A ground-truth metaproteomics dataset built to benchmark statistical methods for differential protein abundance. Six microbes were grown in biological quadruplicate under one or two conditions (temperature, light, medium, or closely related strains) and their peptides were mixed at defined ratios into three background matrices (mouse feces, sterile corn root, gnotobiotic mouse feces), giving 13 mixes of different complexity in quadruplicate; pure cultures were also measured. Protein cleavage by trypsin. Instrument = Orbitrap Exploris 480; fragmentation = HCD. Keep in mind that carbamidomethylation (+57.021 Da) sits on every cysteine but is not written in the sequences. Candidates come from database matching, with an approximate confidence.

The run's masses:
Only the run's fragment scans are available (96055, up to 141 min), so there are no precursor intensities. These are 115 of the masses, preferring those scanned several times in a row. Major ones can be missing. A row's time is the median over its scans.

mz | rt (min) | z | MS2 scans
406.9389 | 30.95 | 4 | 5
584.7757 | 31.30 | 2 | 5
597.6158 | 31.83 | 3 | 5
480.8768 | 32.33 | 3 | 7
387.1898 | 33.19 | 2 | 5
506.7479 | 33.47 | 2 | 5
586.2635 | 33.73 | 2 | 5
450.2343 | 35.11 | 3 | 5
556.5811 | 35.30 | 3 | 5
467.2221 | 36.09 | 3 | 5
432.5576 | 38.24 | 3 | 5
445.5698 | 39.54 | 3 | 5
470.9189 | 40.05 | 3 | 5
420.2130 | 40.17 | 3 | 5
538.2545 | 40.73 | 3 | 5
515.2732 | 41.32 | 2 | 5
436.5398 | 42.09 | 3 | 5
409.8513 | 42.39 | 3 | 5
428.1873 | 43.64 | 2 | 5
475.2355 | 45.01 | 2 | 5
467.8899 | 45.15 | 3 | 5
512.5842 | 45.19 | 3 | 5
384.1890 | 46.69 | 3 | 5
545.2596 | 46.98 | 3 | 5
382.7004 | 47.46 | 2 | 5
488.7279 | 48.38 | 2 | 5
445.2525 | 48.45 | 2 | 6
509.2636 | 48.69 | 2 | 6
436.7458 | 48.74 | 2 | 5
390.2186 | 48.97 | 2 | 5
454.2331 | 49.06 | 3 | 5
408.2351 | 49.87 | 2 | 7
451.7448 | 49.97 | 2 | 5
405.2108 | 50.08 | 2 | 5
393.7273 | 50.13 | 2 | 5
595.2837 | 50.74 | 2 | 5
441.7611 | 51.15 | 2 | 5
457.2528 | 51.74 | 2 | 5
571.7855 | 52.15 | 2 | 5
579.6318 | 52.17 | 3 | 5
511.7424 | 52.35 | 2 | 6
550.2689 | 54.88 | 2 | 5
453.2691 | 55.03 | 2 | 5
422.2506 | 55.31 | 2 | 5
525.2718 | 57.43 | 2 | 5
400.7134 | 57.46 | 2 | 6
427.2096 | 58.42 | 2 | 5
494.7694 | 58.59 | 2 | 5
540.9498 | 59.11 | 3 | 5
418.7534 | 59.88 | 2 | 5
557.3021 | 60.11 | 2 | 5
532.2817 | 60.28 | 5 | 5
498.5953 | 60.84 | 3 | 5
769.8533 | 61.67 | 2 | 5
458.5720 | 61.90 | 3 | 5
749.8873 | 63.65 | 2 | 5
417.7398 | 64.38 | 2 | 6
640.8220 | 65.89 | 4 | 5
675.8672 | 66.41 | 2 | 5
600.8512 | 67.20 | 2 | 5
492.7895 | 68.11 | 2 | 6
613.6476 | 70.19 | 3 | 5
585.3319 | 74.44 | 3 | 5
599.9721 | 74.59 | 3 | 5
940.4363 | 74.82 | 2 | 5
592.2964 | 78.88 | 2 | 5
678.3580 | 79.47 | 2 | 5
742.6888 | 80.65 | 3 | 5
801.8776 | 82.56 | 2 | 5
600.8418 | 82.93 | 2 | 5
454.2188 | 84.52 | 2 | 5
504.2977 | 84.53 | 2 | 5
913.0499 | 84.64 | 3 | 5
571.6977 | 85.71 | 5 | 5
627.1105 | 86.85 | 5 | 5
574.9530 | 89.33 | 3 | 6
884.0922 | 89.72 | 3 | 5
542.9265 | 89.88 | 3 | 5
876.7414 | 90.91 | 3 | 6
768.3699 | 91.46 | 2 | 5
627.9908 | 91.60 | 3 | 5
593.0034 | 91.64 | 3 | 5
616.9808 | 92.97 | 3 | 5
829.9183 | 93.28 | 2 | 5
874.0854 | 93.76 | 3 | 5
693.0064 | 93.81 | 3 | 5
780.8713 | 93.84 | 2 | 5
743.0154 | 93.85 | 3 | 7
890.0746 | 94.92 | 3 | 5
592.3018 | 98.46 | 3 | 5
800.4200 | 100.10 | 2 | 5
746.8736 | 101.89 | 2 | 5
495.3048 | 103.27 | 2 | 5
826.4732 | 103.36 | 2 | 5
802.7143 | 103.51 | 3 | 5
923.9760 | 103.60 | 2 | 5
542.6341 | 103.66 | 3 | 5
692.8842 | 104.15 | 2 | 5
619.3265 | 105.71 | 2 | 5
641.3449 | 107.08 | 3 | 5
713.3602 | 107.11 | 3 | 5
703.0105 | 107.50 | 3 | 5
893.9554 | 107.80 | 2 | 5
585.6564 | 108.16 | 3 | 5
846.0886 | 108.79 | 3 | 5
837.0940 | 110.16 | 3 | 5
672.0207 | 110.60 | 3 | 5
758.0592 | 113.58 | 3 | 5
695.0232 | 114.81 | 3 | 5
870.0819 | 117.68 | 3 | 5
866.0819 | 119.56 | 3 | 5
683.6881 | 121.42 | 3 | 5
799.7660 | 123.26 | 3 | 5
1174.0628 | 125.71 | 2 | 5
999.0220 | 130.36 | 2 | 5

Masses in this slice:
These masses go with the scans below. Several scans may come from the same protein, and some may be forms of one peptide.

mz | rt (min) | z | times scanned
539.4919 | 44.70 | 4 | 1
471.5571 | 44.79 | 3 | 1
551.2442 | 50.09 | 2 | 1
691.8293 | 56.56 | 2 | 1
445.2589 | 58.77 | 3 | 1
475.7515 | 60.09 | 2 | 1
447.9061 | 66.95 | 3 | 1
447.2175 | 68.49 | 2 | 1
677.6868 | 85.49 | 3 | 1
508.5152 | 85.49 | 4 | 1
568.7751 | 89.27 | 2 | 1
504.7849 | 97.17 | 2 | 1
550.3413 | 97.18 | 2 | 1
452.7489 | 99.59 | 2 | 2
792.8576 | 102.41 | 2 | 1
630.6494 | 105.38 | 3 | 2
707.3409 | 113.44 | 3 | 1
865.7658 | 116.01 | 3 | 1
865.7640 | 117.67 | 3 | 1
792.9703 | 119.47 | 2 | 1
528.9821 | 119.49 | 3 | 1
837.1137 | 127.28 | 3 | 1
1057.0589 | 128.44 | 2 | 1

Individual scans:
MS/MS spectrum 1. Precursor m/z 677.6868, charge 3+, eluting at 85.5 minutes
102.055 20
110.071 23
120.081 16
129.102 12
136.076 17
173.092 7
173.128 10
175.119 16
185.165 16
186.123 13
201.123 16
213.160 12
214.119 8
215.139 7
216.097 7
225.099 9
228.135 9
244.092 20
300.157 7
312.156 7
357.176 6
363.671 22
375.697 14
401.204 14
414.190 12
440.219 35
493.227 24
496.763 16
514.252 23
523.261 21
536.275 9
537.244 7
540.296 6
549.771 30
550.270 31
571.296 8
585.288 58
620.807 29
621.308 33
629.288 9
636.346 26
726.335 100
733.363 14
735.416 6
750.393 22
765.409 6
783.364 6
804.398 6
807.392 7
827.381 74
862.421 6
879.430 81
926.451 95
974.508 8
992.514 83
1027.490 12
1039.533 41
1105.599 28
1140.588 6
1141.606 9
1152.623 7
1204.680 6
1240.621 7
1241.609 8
Identified fragments:
- y1, 175.12
- y4, 514.25
- y5, 629.29
- y6, 726.34
- y6²⁺, 363.67
- y7, 827.38
- y7²⁺, 414.19
- y8, 926.45
- y9, 1039.53
- y10, 1152.62
- b2, 225.10
- b5, 523.26
- b6, 636.35
- b7, 750.39
- b7²⁺, 375.70
- b8, 879.43
- b8²⁺, 440.22
- b9, 992.51
- b9²⁺, 496.76
- b10, 1105.60
- b11, 1204.68
- b7-NH3, 733.36
- b9-H2O, 974.51
- internal SL-CO, 173.13
- internal IV-CO, 185.17
- internal SL, 201.12
- internal IV, 213.16
- internal NE-CO, 216.10
- internal LN, 228.14
- internal NE, 244.09
- internal LNE, 357.18
- imm E, 102.06
- imm H, 110.07
Ranked matches:
1) HSLGQLNELIVTPDMHAR (0.99)
Source protein: Cytokinin riboside 5'-monophosphate phosphoribohydrolase (RL1536, Q1MJ29, Rhizobium johnstonii)

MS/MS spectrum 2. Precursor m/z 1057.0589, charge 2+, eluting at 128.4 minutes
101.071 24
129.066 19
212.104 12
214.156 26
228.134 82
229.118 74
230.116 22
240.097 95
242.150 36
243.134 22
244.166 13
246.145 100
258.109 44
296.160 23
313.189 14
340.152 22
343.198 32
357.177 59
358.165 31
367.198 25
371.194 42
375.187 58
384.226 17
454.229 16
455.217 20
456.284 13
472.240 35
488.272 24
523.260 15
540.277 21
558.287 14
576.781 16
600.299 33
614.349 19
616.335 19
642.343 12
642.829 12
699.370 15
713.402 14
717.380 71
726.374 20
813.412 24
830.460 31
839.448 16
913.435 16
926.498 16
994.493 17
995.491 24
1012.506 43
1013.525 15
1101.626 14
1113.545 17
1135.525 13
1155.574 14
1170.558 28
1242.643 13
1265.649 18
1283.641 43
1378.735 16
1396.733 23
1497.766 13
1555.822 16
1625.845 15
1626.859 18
Identified fragments:
- y2, 246.15
- y3, 375.19
- y4, 488.27
- y6, 616.34
- y7, 717.38
- y8, 830.46
- y11, 1101.63
- y15, 1555.82
- b2, 242.15
- b3, 313.19
- b4, 384.23
- b6, 558.29
- b9, 913.44
- b10, 1012.51
- b11, 1113.55
- b12, 1170.56
- b13, 1283.64
- b14, 1396.73
- b15, 1497.77
- b17, 1625.85
- y2-H2O, 228.13
- y2-NH3, 229.12
- y3-H2O, 357.18
- y3-NH3, 358.17
- y7-H2O, 699.37
- b3-NH3, 296.16
- b4-NH3, 367.20
- b5-NH3, 454.23
- b6-H2O, 540.28
- b10-H2O, 994.49
- b13-H2O, 1265.65
- b14-H2O, 1378.74
- a1, 101.07
- a2, 214.16
- internal GA, 129.07
- internal AAS-H2O, 212.10
- internal AAS, 230.12
- internal EQ-H2O, 240.10
- internal IE, 243.13
- internal EQ, 258.11
- internal IAAS, 343.20
- internal IEQ, 371.19
- internal PEEV, 455.22
- b17 M+1, 1626.86
Ranked matches:
1) QIAASSPEEVTGLITGAIEQV (0.99)
Source protein: Solute-binding component of ABC transporter (RL3842, Q1MCJ8, Rhizobium johnstonii)

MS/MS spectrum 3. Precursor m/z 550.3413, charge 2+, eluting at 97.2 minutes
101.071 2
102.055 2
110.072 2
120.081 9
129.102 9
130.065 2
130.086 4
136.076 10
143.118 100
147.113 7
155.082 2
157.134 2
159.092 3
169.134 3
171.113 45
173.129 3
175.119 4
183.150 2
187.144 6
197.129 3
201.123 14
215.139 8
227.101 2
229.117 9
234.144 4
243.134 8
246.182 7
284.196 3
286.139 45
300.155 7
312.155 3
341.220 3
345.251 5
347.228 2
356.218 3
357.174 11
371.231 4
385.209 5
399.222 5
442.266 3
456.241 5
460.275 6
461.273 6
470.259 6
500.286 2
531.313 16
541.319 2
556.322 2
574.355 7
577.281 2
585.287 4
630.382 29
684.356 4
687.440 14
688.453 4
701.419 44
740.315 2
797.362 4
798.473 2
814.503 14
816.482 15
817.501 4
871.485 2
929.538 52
Identified fragments:
- y1, 147.11
- y2, 234.14
- y3, 347.23
- y4, 461.27
- y5, 574.36
- y6, 687.44
- y7, 816.48
- b2, 171.11
- b3, 284.20
- y1-H2O, 129.10
- y1-NH3, 130.09
- y7-H2O, 798.47
- a2, 143.12
- internal LIN, 341.22
- internal LEL, 356.22
- internal ELIN, 470.26
- imm E, 102.06
Ranked matches:
1) AVLELINISK (0.99)
Source protein: Solute-binding component of ABC transporter (RL3842, Q1MCJ8, Rhizobium johnstonii)

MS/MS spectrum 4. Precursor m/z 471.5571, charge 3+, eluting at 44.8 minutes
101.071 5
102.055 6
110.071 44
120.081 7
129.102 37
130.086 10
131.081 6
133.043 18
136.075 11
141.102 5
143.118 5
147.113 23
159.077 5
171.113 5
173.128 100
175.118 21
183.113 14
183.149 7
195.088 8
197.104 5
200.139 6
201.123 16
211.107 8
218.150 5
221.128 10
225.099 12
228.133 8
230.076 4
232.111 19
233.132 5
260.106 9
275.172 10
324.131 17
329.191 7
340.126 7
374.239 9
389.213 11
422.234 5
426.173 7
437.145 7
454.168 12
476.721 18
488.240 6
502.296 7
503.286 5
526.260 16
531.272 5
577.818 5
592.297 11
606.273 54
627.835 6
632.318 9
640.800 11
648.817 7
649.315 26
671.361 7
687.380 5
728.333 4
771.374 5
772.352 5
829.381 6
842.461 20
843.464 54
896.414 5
Identified fragments:
- y1, 175.12
- y3, 329.19
- y8²⁺, 476.72
- y9²⁺, 526.26
- y10²⁺, 606.27
- b2, 201.12
- y7-H2O, 771.37
- y7-NH3, 772.35
- b2-H2O, 183.11
- a2, 173.13
- imm C(cam), 133.04
- imm Y, 136.08
Ranked matches:
1) SICVYCGSRPGR with an M+1 precursor (0.85)
Source protein: Cytokinin riboside 5'-monophosphate phosphoribohydrolase (RL1536, Q1MJ29, Rhizobium johnstonii)

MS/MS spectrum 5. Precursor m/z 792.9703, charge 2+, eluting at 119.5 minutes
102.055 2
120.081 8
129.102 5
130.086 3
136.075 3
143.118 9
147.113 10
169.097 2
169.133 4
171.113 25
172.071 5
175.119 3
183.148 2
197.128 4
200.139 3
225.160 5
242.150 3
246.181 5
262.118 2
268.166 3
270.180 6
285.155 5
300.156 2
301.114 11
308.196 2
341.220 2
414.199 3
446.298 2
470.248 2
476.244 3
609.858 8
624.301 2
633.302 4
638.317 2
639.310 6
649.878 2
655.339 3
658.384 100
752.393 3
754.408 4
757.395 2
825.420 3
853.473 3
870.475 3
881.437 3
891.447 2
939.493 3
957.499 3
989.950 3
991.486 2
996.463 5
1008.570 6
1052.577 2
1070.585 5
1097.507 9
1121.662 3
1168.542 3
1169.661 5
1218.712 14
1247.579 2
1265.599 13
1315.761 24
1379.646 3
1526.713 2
Identified fragments:
- y1, 147.11
- y2, 246.18
- y4, 446.30
- y9, 1008.57
- y10, 1121.66
- y11, 1218.71
- y11²⁺, 609.86
- y12, 1315.76
- y12²⁺, 658.38
- b2, 171.11
- b3, 270.18
- y1-H2O, 129.10
- y1-NH3, 130.09
- a2, 143.12
- internal VP-CO, 169.13
- internal VP, 197.13
- internal AVP, 268.17
- internal PPL, 308.20
- imm F, 120.08
Ranked matches:
1) VAVPPLSNTFISLVK (0.99)
Source protein: Transmembrane component of transporter (RL4635, Q1MAC0, Rhizobium johnstonii)
Probably co-isolated: NGEIVAAVVFNPATDELYTAER (3+), giving b2 172.07, y1 175.12, b3 301.11, b4 414.20, y4 476.24, y5 639.31, b7 655.34, y6 752.39, b8 754.41, b9 853.47, y7 881.44, y8 996.46, y9 1097.51, y10 1168.54, y11 1265.60, y12 1379.65, y13 1526.71

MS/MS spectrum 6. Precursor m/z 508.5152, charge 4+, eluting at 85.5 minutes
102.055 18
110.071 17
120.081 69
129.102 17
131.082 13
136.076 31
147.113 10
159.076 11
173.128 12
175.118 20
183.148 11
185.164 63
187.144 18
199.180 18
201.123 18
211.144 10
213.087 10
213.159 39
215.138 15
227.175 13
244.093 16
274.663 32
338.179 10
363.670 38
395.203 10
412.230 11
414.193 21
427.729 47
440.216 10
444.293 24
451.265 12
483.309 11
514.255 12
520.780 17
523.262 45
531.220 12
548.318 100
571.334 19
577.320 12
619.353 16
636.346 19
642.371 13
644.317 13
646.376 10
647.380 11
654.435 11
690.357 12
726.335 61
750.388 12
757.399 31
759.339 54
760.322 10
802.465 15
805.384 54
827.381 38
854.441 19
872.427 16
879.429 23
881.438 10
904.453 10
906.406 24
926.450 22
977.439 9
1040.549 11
Same neutral mass as scan 1, in a different charge state and at about the same time. Recurring here: scan 1's b8²⁺, y1, y4, y6, y6²⁺, y7, y7²⁺ and y8.
Identified fragments:
- y1, 175.12
- y4, 514.26
- y6, 726.34
- y6²⁺, 363.67
- y7, 827.38
- y7²⁺, 414.19
- y8, 926.45
- b3, 338.18
- b4, 395.20
- b5, 523.26
- b6, 636.35
- b7, 750.39
- b8, 879.43
- b8²⁺, 440.22
- imm E, 102.06
- imm H, 110.07
Ranked matches:
1) HSLGQLNELIVTPDMHAR (0.99)
Source protein: Cytokinin riboside 5'-monophosphate phosphoribohydrolase (RL1536, Q1MJ29, Rhizobium johnstonii)
Probably co-isolated: MRNELDFAPLYR (3+), giving y3 451.27, y4 548.32, y5 619.35, b5 644.32, b6 759.34, b7 906.41

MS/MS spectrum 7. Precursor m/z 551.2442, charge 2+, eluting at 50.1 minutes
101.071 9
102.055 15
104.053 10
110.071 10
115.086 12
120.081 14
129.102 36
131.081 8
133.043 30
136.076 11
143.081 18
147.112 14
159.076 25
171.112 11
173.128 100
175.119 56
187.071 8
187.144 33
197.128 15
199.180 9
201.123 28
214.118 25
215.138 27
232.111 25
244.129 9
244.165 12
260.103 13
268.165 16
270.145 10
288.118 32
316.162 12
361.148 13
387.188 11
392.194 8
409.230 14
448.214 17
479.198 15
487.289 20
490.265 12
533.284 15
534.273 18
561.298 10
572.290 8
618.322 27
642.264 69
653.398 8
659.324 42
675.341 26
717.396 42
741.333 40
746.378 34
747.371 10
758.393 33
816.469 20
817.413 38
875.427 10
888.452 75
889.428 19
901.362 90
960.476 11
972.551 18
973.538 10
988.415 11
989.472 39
Identified fragments:
- y1, 175.12
- y4, 479.20
- y5, 642.26
- y6, 741.33
- y7, 901.36
- b2, 201.12
- b3, 361.15
- a2, 173.13
- imm C(cam), 133.04
- imm Y, 136.08
Ranked matches:
1) SICVYCGSR (0.99)
Source protein: Cytokinin riboside 5'-monophosphate phosphoribohydrolase (RL1536, Q1MJ29, Rhizobium johnstonii)

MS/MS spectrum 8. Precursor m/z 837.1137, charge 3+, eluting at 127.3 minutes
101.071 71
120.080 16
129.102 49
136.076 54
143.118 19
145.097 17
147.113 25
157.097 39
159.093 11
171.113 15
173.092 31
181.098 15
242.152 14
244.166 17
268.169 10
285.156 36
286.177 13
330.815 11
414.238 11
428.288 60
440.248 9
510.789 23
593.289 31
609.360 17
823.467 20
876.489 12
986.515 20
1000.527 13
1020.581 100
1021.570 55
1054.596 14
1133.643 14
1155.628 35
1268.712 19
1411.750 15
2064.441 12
Identified fragments: nothing assigned
Ranked matches: no reliable match

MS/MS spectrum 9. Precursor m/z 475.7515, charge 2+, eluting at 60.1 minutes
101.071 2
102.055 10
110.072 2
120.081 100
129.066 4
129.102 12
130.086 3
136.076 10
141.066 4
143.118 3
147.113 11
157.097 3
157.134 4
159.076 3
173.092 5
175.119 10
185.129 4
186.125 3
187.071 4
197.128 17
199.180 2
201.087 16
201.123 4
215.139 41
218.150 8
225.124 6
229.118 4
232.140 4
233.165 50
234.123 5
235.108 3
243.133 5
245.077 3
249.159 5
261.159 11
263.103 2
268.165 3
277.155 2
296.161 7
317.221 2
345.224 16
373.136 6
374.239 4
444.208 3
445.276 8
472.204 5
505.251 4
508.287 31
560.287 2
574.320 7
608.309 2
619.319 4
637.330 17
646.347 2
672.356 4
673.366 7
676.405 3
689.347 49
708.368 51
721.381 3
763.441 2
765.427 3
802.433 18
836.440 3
Identified fragments:
- y1, 175.12
- y3, 345.22
- y4, 508.29
- y5, 637.33
- y6, 708.37
- b2, 243.13
- y5-H2O, 619.32
- b2-H2O, 225.12
- b3-H2O, 296.16
- a1, 102.06
- a2, 215.14
- imm Y, 136.08
Ranked matches:
1) EIAEYGLR (0.95)
Source protein: Cytokinin riboside 5'-monophosphate phosphoribohydrolase (RL1536, Q1MJ29, Rhizobium johnstonii)
Probably co-isolated: FLDEAGVAK (2+), giving y1 147.11, y2 218.15, b2 261.16, y3 317.22, y4 374.24, y5 445.28, y6 574.32, y7 689.35, y8 802.43

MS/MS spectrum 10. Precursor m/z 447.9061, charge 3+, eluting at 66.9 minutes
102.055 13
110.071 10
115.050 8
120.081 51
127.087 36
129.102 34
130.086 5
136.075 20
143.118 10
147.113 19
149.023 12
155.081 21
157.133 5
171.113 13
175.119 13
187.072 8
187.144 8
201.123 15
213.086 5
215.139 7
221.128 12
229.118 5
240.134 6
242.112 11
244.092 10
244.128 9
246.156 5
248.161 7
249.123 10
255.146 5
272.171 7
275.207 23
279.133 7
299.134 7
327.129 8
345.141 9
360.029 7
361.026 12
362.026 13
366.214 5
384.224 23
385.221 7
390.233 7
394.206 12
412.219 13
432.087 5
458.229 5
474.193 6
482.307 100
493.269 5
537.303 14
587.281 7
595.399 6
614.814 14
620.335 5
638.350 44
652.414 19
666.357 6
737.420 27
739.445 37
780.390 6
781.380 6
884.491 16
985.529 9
Identified fragments:
- y1, 147.11
- y2, 275.21
- y3, 390.23
- y4, 537.30
- y5, 638.35
- y6, 737.42
- y7, 884.49
- y8, 985.53
- y8²⁺, 493.27
- y11²⁺, 614.81
- b2, 171.11
- b5, 458.23
- y1-H2O, 129.10
- y1-NH3, 130.09
- y5-H2O, 620.34
- b6-H2O, 587.28
- a2, 143.12
- internal GGE, 244.09
- internal GGET, 345.14
- imm E, 102.06
- imm F, 120.08
Ranked matches:
1) LGGETFVTFDKK (0.99)
Source protein: VapC toxin family PIN domain ribonuclease (B5P46_17130, A0A4Q1TZ93, Rhizobium leguminosarum)
Probably co-isolated: GPSGLPLPR (2+), giving b2 155.08, y1 175.12, b3 242.11, y2 272.17, b4 299.13, b5 412.22, y4 482.31, y6 652.41, y7 739.45

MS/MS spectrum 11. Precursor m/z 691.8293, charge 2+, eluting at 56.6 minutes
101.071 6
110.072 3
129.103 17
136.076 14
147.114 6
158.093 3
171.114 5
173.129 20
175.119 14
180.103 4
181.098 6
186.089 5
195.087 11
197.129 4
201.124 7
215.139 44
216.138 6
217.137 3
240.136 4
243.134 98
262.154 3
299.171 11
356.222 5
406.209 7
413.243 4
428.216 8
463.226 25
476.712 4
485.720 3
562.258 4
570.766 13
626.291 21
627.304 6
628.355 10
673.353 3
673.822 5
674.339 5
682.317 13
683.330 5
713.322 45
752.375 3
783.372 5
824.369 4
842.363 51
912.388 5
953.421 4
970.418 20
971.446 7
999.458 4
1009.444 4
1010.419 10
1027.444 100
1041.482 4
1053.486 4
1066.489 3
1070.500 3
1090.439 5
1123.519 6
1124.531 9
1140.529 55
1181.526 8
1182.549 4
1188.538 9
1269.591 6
Identified fragments:
- y1, 175.12
- y2, 262.15
- y4, 406.21
- y5, 463.23
- y6, 626.29
- y7, 713.32
- y8, 842.36
- y9, 970.42
- y9²⁺, 485.72
- y10, 1027.44
- y11, 1140.53
- y11²⁺, 570.77
- y12, 1269.59
- b2, 243.13
- b3, 356.22
- b4, 413.24
- y1-NH3, 158.09
- y8-H2O, 824.37
- y9-H2O²⁺, 476.71
- y10-H2O, 1009.44
- y10-NH3, 1010.42
- y11-NH3, 1123.52
- y11-NH3²⁺, 562.26
- a2, 215.14
- precursor-NH3²⁺, 683.33
- internal IG, 171.11
- internal GQ, 186.09
- internal IGQ, 299.17
- internal EIGQ, 428.22
- imm Q, 101.07
- imm Y, 136.08
Ranked matches:
1) IEIGQESYGGSSR (0.99)
Source protein: Efflux pump membrane transporter (rmeB, Q1MCG6, Rhizobium johnstonii)

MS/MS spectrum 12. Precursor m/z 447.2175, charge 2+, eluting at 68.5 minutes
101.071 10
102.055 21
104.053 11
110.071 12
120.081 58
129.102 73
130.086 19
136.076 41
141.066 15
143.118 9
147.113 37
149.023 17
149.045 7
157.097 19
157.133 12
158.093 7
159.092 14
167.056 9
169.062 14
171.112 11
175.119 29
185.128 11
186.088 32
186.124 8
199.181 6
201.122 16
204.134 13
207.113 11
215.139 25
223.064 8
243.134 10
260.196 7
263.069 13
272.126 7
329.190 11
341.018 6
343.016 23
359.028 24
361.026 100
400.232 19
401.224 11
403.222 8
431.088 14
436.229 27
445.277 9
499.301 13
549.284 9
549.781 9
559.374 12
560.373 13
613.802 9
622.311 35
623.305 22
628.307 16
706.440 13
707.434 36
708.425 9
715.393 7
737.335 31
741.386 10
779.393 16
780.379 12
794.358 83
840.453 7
Identified fragments:
- y1, 175.12
- y3, 436.23
- y4, 622.31
- y5, 737.34
- y6, 794.36
- b2, 157.10
- b3, 272.13
- y1-NH3, 158.09
- a2, 129.10
- imm F, 120.08
- imm W, 159.09
Ranked matches:
1) VGDWFNR (0.98)
Source protein: Efflux pump membrane transporter (rmeB, Q1MCG6, Rhizobium johnstonii)

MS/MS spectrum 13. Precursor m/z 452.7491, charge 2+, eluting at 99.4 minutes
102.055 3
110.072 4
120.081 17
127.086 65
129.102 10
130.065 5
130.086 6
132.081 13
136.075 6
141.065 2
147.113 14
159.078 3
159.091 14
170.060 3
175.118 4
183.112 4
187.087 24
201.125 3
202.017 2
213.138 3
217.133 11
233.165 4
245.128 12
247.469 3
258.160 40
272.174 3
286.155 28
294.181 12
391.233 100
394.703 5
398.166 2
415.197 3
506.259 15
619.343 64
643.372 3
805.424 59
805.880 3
Identified fragments:
- y1, 147.11
- y2, 294.18
- y3, 391.23
- y4, 506.26
- y5, 619.34
- y6, 805.42
- b2, 286.16
- y1-H2O, 129.10
- y1-NH3, 130.09
- y6-NH3²⁺, 394.70
- a2, 258.16
- internal PF-CO, 217.13
- internal PF, 245.13
- internal WLD, 415.20
- imm F, 120.08
- imm W, 159.09
Ranked matches:
1) VWLDPFK (0.99)
Source protein: Efflux pump membrane transporter (rmeB, Q1MCG6, Rhizobium johnstonii)

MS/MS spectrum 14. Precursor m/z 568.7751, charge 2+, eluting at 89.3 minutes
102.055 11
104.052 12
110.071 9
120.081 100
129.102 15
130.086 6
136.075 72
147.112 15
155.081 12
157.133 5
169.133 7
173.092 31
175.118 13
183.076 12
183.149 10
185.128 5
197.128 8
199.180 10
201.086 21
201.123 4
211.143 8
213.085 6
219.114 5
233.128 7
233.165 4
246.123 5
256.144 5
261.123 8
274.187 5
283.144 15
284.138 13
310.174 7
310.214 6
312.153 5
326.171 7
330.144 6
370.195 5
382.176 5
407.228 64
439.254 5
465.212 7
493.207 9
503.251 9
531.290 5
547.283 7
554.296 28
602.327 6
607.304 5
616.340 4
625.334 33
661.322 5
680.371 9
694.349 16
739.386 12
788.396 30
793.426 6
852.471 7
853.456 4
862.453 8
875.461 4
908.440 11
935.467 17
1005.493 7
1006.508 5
Identified fragments:
- y1, 175.12
- y5, 547.28
- y6, 694.35
- y7, 793.43
- y8, 908.44
- y9, 1005.49
- y9²⁺, 503.25
- internal PDV, 312.15
- imm M, 104.05
- imm F, 120.08
Ranked matches:
1) MPDVFSVADR (0.90)
Source protein: Solute-binding component of ABC transporter (RL3842, Q1MCJ8, Rhizobium johnstonii)
Probably co-isolated: EAFYAFPYK (2+), giving y1 147.11, b2 201.09, y2 310.17, y3 407.23, y4 554.30, y5 625.33, y6 788.40, y7 935.47

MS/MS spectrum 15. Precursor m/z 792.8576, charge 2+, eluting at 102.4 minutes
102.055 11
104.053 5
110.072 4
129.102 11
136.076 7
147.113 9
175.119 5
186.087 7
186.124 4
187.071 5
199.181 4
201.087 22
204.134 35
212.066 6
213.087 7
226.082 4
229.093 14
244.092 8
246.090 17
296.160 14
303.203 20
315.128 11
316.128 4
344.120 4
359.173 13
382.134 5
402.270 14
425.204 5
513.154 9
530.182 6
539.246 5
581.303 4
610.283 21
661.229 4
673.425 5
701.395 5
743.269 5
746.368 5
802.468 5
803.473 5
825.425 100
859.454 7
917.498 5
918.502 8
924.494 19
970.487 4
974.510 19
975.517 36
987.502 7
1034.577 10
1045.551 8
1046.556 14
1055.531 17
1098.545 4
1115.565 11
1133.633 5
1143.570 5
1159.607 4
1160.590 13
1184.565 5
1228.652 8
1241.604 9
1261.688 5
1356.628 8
Identified fragments:
- y1, 175.12
- y5, 581.30
- y7, 825.43
- y8, 924.49
- y9, 1055.53
- y10, 1184.57
- y11, 1241.60
- y12, 1356.63
- b2, 229.09
- b3, 344.12
- b5, 530.18
- b6, 661.23
- b2-NH3, 212.07
- b5-NH3, 513.15
- b7-NH3, 743.27
- a3, 316.13
- imm E, 102.06
- imm M, 104.05
Ranked matches:
1) NNDGEMVPFSAFTR (0.99)
Source protein: Efflux pump membrane transporter (rmeB, Q1MCG6, Rhizobium johnstonii)

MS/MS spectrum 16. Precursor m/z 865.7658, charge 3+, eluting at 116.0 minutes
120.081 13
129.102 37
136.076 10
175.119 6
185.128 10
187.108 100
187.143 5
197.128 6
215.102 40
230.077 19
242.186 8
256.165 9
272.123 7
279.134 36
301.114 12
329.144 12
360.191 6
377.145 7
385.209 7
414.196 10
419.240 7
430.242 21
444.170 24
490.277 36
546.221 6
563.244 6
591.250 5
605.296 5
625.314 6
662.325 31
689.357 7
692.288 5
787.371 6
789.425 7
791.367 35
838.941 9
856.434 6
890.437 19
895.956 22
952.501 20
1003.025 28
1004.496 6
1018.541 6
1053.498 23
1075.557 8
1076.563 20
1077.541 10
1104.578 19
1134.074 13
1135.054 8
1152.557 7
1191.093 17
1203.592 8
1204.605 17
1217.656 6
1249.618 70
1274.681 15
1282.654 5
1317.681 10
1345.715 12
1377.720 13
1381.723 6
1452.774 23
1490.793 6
Identified fragments:
- y1, 175.12
- y3, 419.24
- y4, 490.28
- y5, 605.30
- y6, 662.33
- y7, 791.37
- y8, 890.44
- y9, 1053.50
- y10, 1152.56
- y11, 1249.62
- y11²⁺, 625.31
- y12, 1377.72
- y12²⁺, 689.36
- y13, 1490.79
- y15²⁺, 838.94
- y16²⁺, 895.96
- y17²⁺, 952.50
- y18²⁺, 1003.03
- y19²⁺, 1076.56
- y20²⁺, 1134.07
- y21²⁺, 1191.09
- b2, 215.10
- b3, 329.14
- b4, 444.17
- b5, 591.25
- b6, 692.29
- b7-H2O, 787.37
- a2, 187.11
- a5, 563.24
- internal PV, 197.13
- internal ND, 230.08
- internal IK, 242.19
- internal NGE, 301.11
- internal PVY, 360.19
- internal NDF, 377.15
- internal LNGE, 414.20
- imm F, 120.08
- imm Y, 136.08
Ranked matches:
1) DVNDFTLNGEIKPVYVEGDAPFR (0.99)
Source protein: Efflux pump membrane transporter (rmeB, Q1MCG6, Rhizobium johnstonii)

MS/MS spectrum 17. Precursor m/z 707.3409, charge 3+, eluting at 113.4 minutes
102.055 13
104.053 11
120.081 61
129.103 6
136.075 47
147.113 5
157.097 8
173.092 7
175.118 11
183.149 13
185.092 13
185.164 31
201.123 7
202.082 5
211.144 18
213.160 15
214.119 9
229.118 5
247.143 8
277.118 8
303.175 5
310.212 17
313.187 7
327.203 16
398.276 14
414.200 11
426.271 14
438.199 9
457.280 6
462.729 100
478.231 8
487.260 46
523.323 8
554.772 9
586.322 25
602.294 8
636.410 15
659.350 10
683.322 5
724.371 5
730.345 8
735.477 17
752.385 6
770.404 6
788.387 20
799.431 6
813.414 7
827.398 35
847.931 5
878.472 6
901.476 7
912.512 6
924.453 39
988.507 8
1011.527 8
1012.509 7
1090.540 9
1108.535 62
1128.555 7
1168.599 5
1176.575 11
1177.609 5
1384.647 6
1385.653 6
Identified fragments:
- y1, 175.12
- y2, 303.18
- y5, 659.35
- y6, 788.39
- y7, 901.48
- y8, 988.51
- y10, 1176.58
- b2, 202.08
- b8, 813.41
- imm E, 102.06
- imm M, 104.05
Ranked matches:
1) NSVDLGNIMSTSIEDQIQR (0.90)
Source protein: Efflux pump membrane transporter (rmeB, Q1MCG6, Rhizobium johnstonii)
Probably co-isolated: LVGGVPIVFEPSPPQDPTNR (3+), giving b2 213.16, b4 327.20, b5 426.27, y4 487.26, b6 523.32, b7 636.41, y6 730.35, b8 735.48, y7 827.40, y8 924.45, y10 1108.54, y12 1384.65

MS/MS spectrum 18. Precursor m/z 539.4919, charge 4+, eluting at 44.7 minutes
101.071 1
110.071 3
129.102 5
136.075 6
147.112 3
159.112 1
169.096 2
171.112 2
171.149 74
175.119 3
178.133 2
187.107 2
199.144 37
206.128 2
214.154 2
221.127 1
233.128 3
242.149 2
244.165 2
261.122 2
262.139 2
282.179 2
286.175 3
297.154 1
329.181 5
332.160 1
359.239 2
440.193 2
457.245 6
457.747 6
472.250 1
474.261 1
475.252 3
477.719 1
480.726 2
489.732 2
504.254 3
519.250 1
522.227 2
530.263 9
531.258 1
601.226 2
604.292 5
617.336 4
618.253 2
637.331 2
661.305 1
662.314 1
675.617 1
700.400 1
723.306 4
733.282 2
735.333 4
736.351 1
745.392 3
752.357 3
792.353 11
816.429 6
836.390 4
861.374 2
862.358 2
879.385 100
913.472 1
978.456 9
Identified fragments:
- y1, 175.12
- y3, 359.24
- y4, 474.26
- y5, 637.33
- y6, 752.36
- b2, 242.15
- y4-NH3, 457.25
- y6-NH3, 735.33
- a2, 214.15
- imm Q, 101.07
- imm H, 110.07
- imm Y, 136.08
Ranked matches:
1) IQEHDQCYSNKDYDIAR (0.90)
Source protein: Virulence factor Evf domain-containing protein (pRL100193, Q1M7W1, Rhizobium johnstonii)
Probably co-isolated: VVSGMENVDK (2+), giving y1 147.11, b2 199.14, y2 262.14, b3 286.18, y4 475.25, y5 604.29, y7 792.35, y8 879.39, y9 978.46

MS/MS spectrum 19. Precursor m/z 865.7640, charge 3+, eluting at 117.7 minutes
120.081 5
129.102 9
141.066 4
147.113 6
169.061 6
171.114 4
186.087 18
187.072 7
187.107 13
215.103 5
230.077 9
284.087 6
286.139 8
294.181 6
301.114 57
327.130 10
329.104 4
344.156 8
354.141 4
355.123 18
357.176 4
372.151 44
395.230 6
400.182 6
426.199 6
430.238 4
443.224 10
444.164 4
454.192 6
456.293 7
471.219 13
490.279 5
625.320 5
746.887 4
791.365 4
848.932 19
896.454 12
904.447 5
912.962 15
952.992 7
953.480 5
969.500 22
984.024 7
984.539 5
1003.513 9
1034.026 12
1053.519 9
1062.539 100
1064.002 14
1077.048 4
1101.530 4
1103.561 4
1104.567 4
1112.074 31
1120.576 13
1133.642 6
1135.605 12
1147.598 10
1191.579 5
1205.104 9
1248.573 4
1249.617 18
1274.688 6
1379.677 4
Identified fragments:
- y1, 147.11
- y2, 294.18
- y3, 395.23
- y5, 625.32
- y10, 1135.61
- y12, 1379.68
- y13²⁺, 746.89
- y15²⁺, 848.93
- y16²⁺, 912.96
- y17²⁺, 969.50
- y18²⁺, 1034.03
- y19²⁺, 1062.54
- y20²⁺, 1112.07
- y21²⁺, 1147.60
- y22²⁺, 1205.10
- b2, 186.09
- b3, 301.11
- b4, 372.15
- b5, 471.22
- y1-H2O, 129.10
- y16-NH3²⁺, 904.45
- y19-H2O²⁺, 1053.52
- y20-NH3²⁺, 1103.56
- b2-NH3, 169.06
- b3-NH3, 284.09
- b4-H2O, 354.14
- b4-NH3, 355.12
- b5-NH3, 454.19
- a4, 344.16
- a5, 443.22
- internal AV, 171.11
- internal DA, 187.07
- internal ND, 230.08
- internal DAV, 286.14
- internal AVGE, 357.18
- internal NDAV, 400.18
- imm F, 120.08
Ranked matches:
1) ANDAVGELQGFIEDSRGPLTETFK with an M+1 precursor (0.90)

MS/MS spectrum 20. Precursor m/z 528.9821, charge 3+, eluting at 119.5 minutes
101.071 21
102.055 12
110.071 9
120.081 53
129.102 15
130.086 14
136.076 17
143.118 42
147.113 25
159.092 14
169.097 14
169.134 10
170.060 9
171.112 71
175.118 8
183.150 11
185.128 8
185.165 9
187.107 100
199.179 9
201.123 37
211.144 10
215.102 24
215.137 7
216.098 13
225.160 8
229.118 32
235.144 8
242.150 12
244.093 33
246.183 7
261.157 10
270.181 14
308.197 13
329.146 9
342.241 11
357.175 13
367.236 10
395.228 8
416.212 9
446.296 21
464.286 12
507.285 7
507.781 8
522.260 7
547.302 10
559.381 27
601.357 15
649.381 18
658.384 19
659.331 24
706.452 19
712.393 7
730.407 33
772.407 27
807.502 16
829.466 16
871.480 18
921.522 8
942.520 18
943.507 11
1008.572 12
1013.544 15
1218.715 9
Same neutral mass as scan 5, in a different charge state and at about the same time. The peaks in common include scan 5's b2, b3, y1, y2, y4, y9, y11 and y12²⁺.
Identified fragments:
- y1, 147.11
- y2, 246.18
- y4, 446.30
- y5, 559.38
- y6, 706.45
- y7, 807.50
- y9, 1008.57
- y11, 1218.72
- y12²⁺, 658.38
- b2, 171.11
- b3, 270.18
- b4, 367.24
- b5, 464.29
- y1-H2O, 129.10
- y1-NH3, 130.09
- y3-NH3, 342.24
- y4-NH3²⁺, 215.14
- y12-H2O²⁺, 649.38
- a2, 143.12
- internal PPL, 308.20
- internal PPLS, 395.23
- internal LSNT, 416.21
- imm F, 120.08
Ranked matches:
1) VAVPPLSNTFISLVK (0.99)
Source protein: Transmembrane component of transporter (RL4635, Q1MAC0, Rhizobium johnstonii)
Probably co-isolated: DVNELAAVIHEAFR (3+), giving y1 175.12, b2 215.10, b3 329.15, y6 772.41, y7 871.48, y8 942.52

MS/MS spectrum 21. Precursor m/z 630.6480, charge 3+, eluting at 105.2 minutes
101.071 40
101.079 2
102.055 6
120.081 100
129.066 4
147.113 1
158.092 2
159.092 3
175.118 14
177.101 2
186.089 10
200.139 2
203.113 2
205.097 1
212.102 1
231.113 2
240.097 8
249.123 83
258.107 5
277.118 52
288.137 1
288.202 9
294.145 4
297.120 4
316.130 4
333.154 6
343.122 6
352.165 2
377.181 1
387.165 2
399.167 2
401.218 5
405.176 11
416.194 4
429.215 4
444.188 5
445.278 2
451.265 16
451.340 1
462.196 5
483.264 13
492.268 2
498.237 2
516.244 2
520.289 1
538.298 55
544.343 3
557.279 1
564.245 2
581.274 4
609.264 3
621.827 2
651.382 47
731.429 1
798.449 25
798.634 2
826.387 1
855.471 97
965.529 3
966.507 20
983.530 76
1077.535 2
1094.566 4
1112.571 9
Identified fragments: nothing assigned
Ranked matches: none found
A peptide near this m/z would explain some peaks: FEQGFLSYLR (2+), giving y1 175.12, b2 277.12, y2 288.20, b3 405.18, y3 451.27, b4 462.20, y4 538.30, b5 609.26, y5 651.38, y6 798.45, y7 855.47, y8 983.53, y9 1112.57

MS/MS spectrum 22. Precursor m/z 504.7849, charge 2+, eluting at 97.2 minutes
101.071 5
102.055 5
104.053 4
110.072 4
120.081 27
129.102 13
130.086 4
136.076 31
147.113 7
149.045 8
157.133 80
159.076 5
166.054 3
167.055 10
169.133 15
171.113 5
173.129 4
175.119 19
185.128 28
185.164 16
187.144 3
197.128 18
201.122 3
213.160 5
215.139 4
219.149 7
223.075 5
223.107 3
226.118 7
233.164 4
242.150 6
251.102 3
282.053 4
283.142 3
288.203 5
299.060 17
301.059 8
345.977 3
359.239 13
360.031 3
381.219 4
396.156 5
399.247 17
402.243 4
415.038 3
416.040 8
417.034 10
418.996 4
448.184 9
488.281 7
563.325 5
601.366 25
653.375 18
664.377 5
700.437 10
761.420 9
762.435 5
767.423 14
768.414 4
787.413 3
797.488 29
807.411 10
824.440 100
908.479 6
Identified fragments:
- y1, 175.12
- y2, 288.20
- y3, 359.24
- y5, 653.38
- y6, 767.42
- y7, 824.44
- b2, 185.13
- b3, 242.15
- y7-NH3, 807.41
- a2, 157.13
- internal LG, 171.11
- imm F, 120.08
Ranked matches:
1) ALGNFFAIR (0.99)
Source protein: Efflux pump membrane transporter (rmeB, Q1MCG6, Rhizobium johnstonii)

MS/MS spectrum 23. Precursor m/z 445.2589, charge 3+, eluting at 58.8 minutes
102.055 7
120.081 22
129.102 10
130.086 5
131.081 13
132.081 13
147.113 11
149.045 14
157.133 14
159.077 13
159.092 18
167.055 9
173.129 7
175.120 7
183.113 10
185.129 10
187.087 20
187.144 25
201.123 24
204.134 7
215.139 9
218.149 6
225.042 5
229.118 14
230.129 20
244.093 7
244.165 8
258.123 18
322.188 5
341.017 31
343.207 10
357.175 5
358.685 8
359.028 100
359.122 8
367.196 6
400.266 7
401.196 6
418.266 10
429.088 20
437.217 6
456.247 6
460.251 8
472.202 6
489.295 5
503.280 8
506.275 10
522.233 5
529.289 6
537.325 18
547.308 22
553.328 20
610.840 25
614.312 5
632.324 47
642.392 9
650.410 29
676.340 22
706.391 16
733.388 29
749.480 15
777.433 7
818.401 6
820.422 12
Identified fragments:
- y1, 147.11
- y2, 244.17
- y3, 400.27
- y4, 537.33
- y5, 650.41
- y6, 749.48
- y8²⁺, 489.30
- y10²⁺, 553.33
- y11²⁺, 610.84
- b2, 229.12
- b4, 357.18
- b5, 472.20
- y1-H2O, 129.10
- y1-NH3, 130.09
- a2, 201.12
- internal DGA, 244.09
- internal DGAD, 359.12
Ranked matches:
1) LDGADLVLHRPK (0.99)
Source protein: Solute-binding component of ABC transporter (RL3842, Q1MCJ8, Rhizobium johnstonii)
Probably co-isolated: ASWETLGK (2+), giving b2 159.08, y2 204.13, y4 418.27, y5 547.31, y6 733.39, y7 820.42

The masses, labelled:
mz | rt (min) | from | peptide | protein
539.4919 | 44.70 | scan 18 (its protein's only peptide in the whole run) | IQEHDQCYSNKDYDIAR | Virulence factor Evf domain-containing protein (Q1M7W1) (rests on one peptide)
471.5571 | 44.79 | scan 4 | SICVYCGSRPGR with an M+1 precursor | Cytokinin riboside 5'-monophosphate phosphoribohydrolase (Q1MJ29)
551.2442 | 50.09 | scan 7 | SICVYCGSR | Cytokinin riboside 5'-monophosphate phosphoribohydrolase (Q1MJ29)
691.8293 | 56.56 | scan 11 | IEIGQESYGGSSR | rmeB
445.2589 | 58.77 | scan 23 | LDGADLVLHRPK | Solute-binding component of ABC transporter (Q1MCJ8)
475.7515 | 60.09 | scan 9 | EIAEYGLR | Cytokinin riboside 5'-monophosphate phosphoribohydrolase (Q1MJ29)
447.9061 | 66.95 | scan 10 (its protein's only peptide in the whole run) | LGGETFVTFDKK | VapC toxin family PIN domain ribonuclease (A0A4Q1TZ93) (rests on one peptide)
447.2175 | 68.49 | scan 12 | VGDWFNR | rmeB
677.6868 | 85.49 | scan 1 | HSLGQLNELIVTPDMHAR | Cytokinin riboside 5'-monophosphate phosphoribohydrolase (Q1MJ29)
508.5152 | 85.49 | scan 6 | HSLGQLNELIVTPDMHAR | Cytokinin riboside 5'-monophosphate phosphoribohydrolase (Q1MJ29)
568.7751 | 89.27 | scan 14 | MPDVFSVADR | Solute-binding component of ABC transporter (Q1MCJ8)
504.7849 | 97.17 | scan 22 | ALGNFFAIR | rmeB
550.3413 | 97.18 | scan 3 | AVLELINISK | Solute-binding component of ABC transporter (Q1MCJ8)
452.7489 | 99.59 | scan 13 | VWLDPFK | rmeB
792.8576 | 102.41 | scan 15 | NNDGEMVPFSAFTR | rmeB
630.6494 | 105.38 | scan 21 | unassigned | -
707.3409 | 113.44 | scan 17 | NSVDLGNIMSTSIEDQIQR | rmeB
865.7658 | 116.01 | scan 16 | DVNDFTLNGEIKPVYVEGDAPFR | rmeB
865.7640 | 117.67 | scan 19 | ANDAVGELQGFIEDSRGPLTETFK with an M+1 precursor | -
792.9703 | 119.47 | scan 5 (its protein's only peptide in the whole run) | VAVPPLSNTFISLVK | Transmembrane component of transporter (Q1MAC0) (rests on one peptide)
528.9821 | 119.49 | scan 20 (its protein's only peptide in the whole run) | VAVPPLSNTFISLVK | Transmembrane component of transporter (Q1MAC0) (rests on one peptide)
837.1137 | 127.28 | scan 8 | unassigned | -
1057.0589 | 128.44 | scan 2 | QIAASSPEEVTGLITGAIEQV | Solute-binding component of ABC transporter (Q1MCJ8)

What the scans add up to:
- Scans 1, 4, 6, 7 and 9: 4 peptides of Cytokinin riboside 5'-monophosphate phosphoribohydrolase (RL1536, Q1MJ29, Rhizobium johnstonii). These scans cover residues 22-33, 47-54 and 95-112 of its 219 residues.
- Scans 2, 3, 14 and 23: 4 peptides of Solute-binding component of ABC transporter (RL3842, Q1MCJ8, Rhizobium johnstonii). These scans cover residues 2-11, 62-73, 203-212 and 226-246 of its 246 residues.
- Scans 11, 12, 13, 15, 16, 17 and 22: 7 peptides of Efflux pump membrane transporter (rmeB, Q1MCG6, Rhizobium johnstonii). These scans cover residues 149-167, 185-191, 267-279, 507-513, 646-654, 752-774 and 787-800 of its 1036 residues.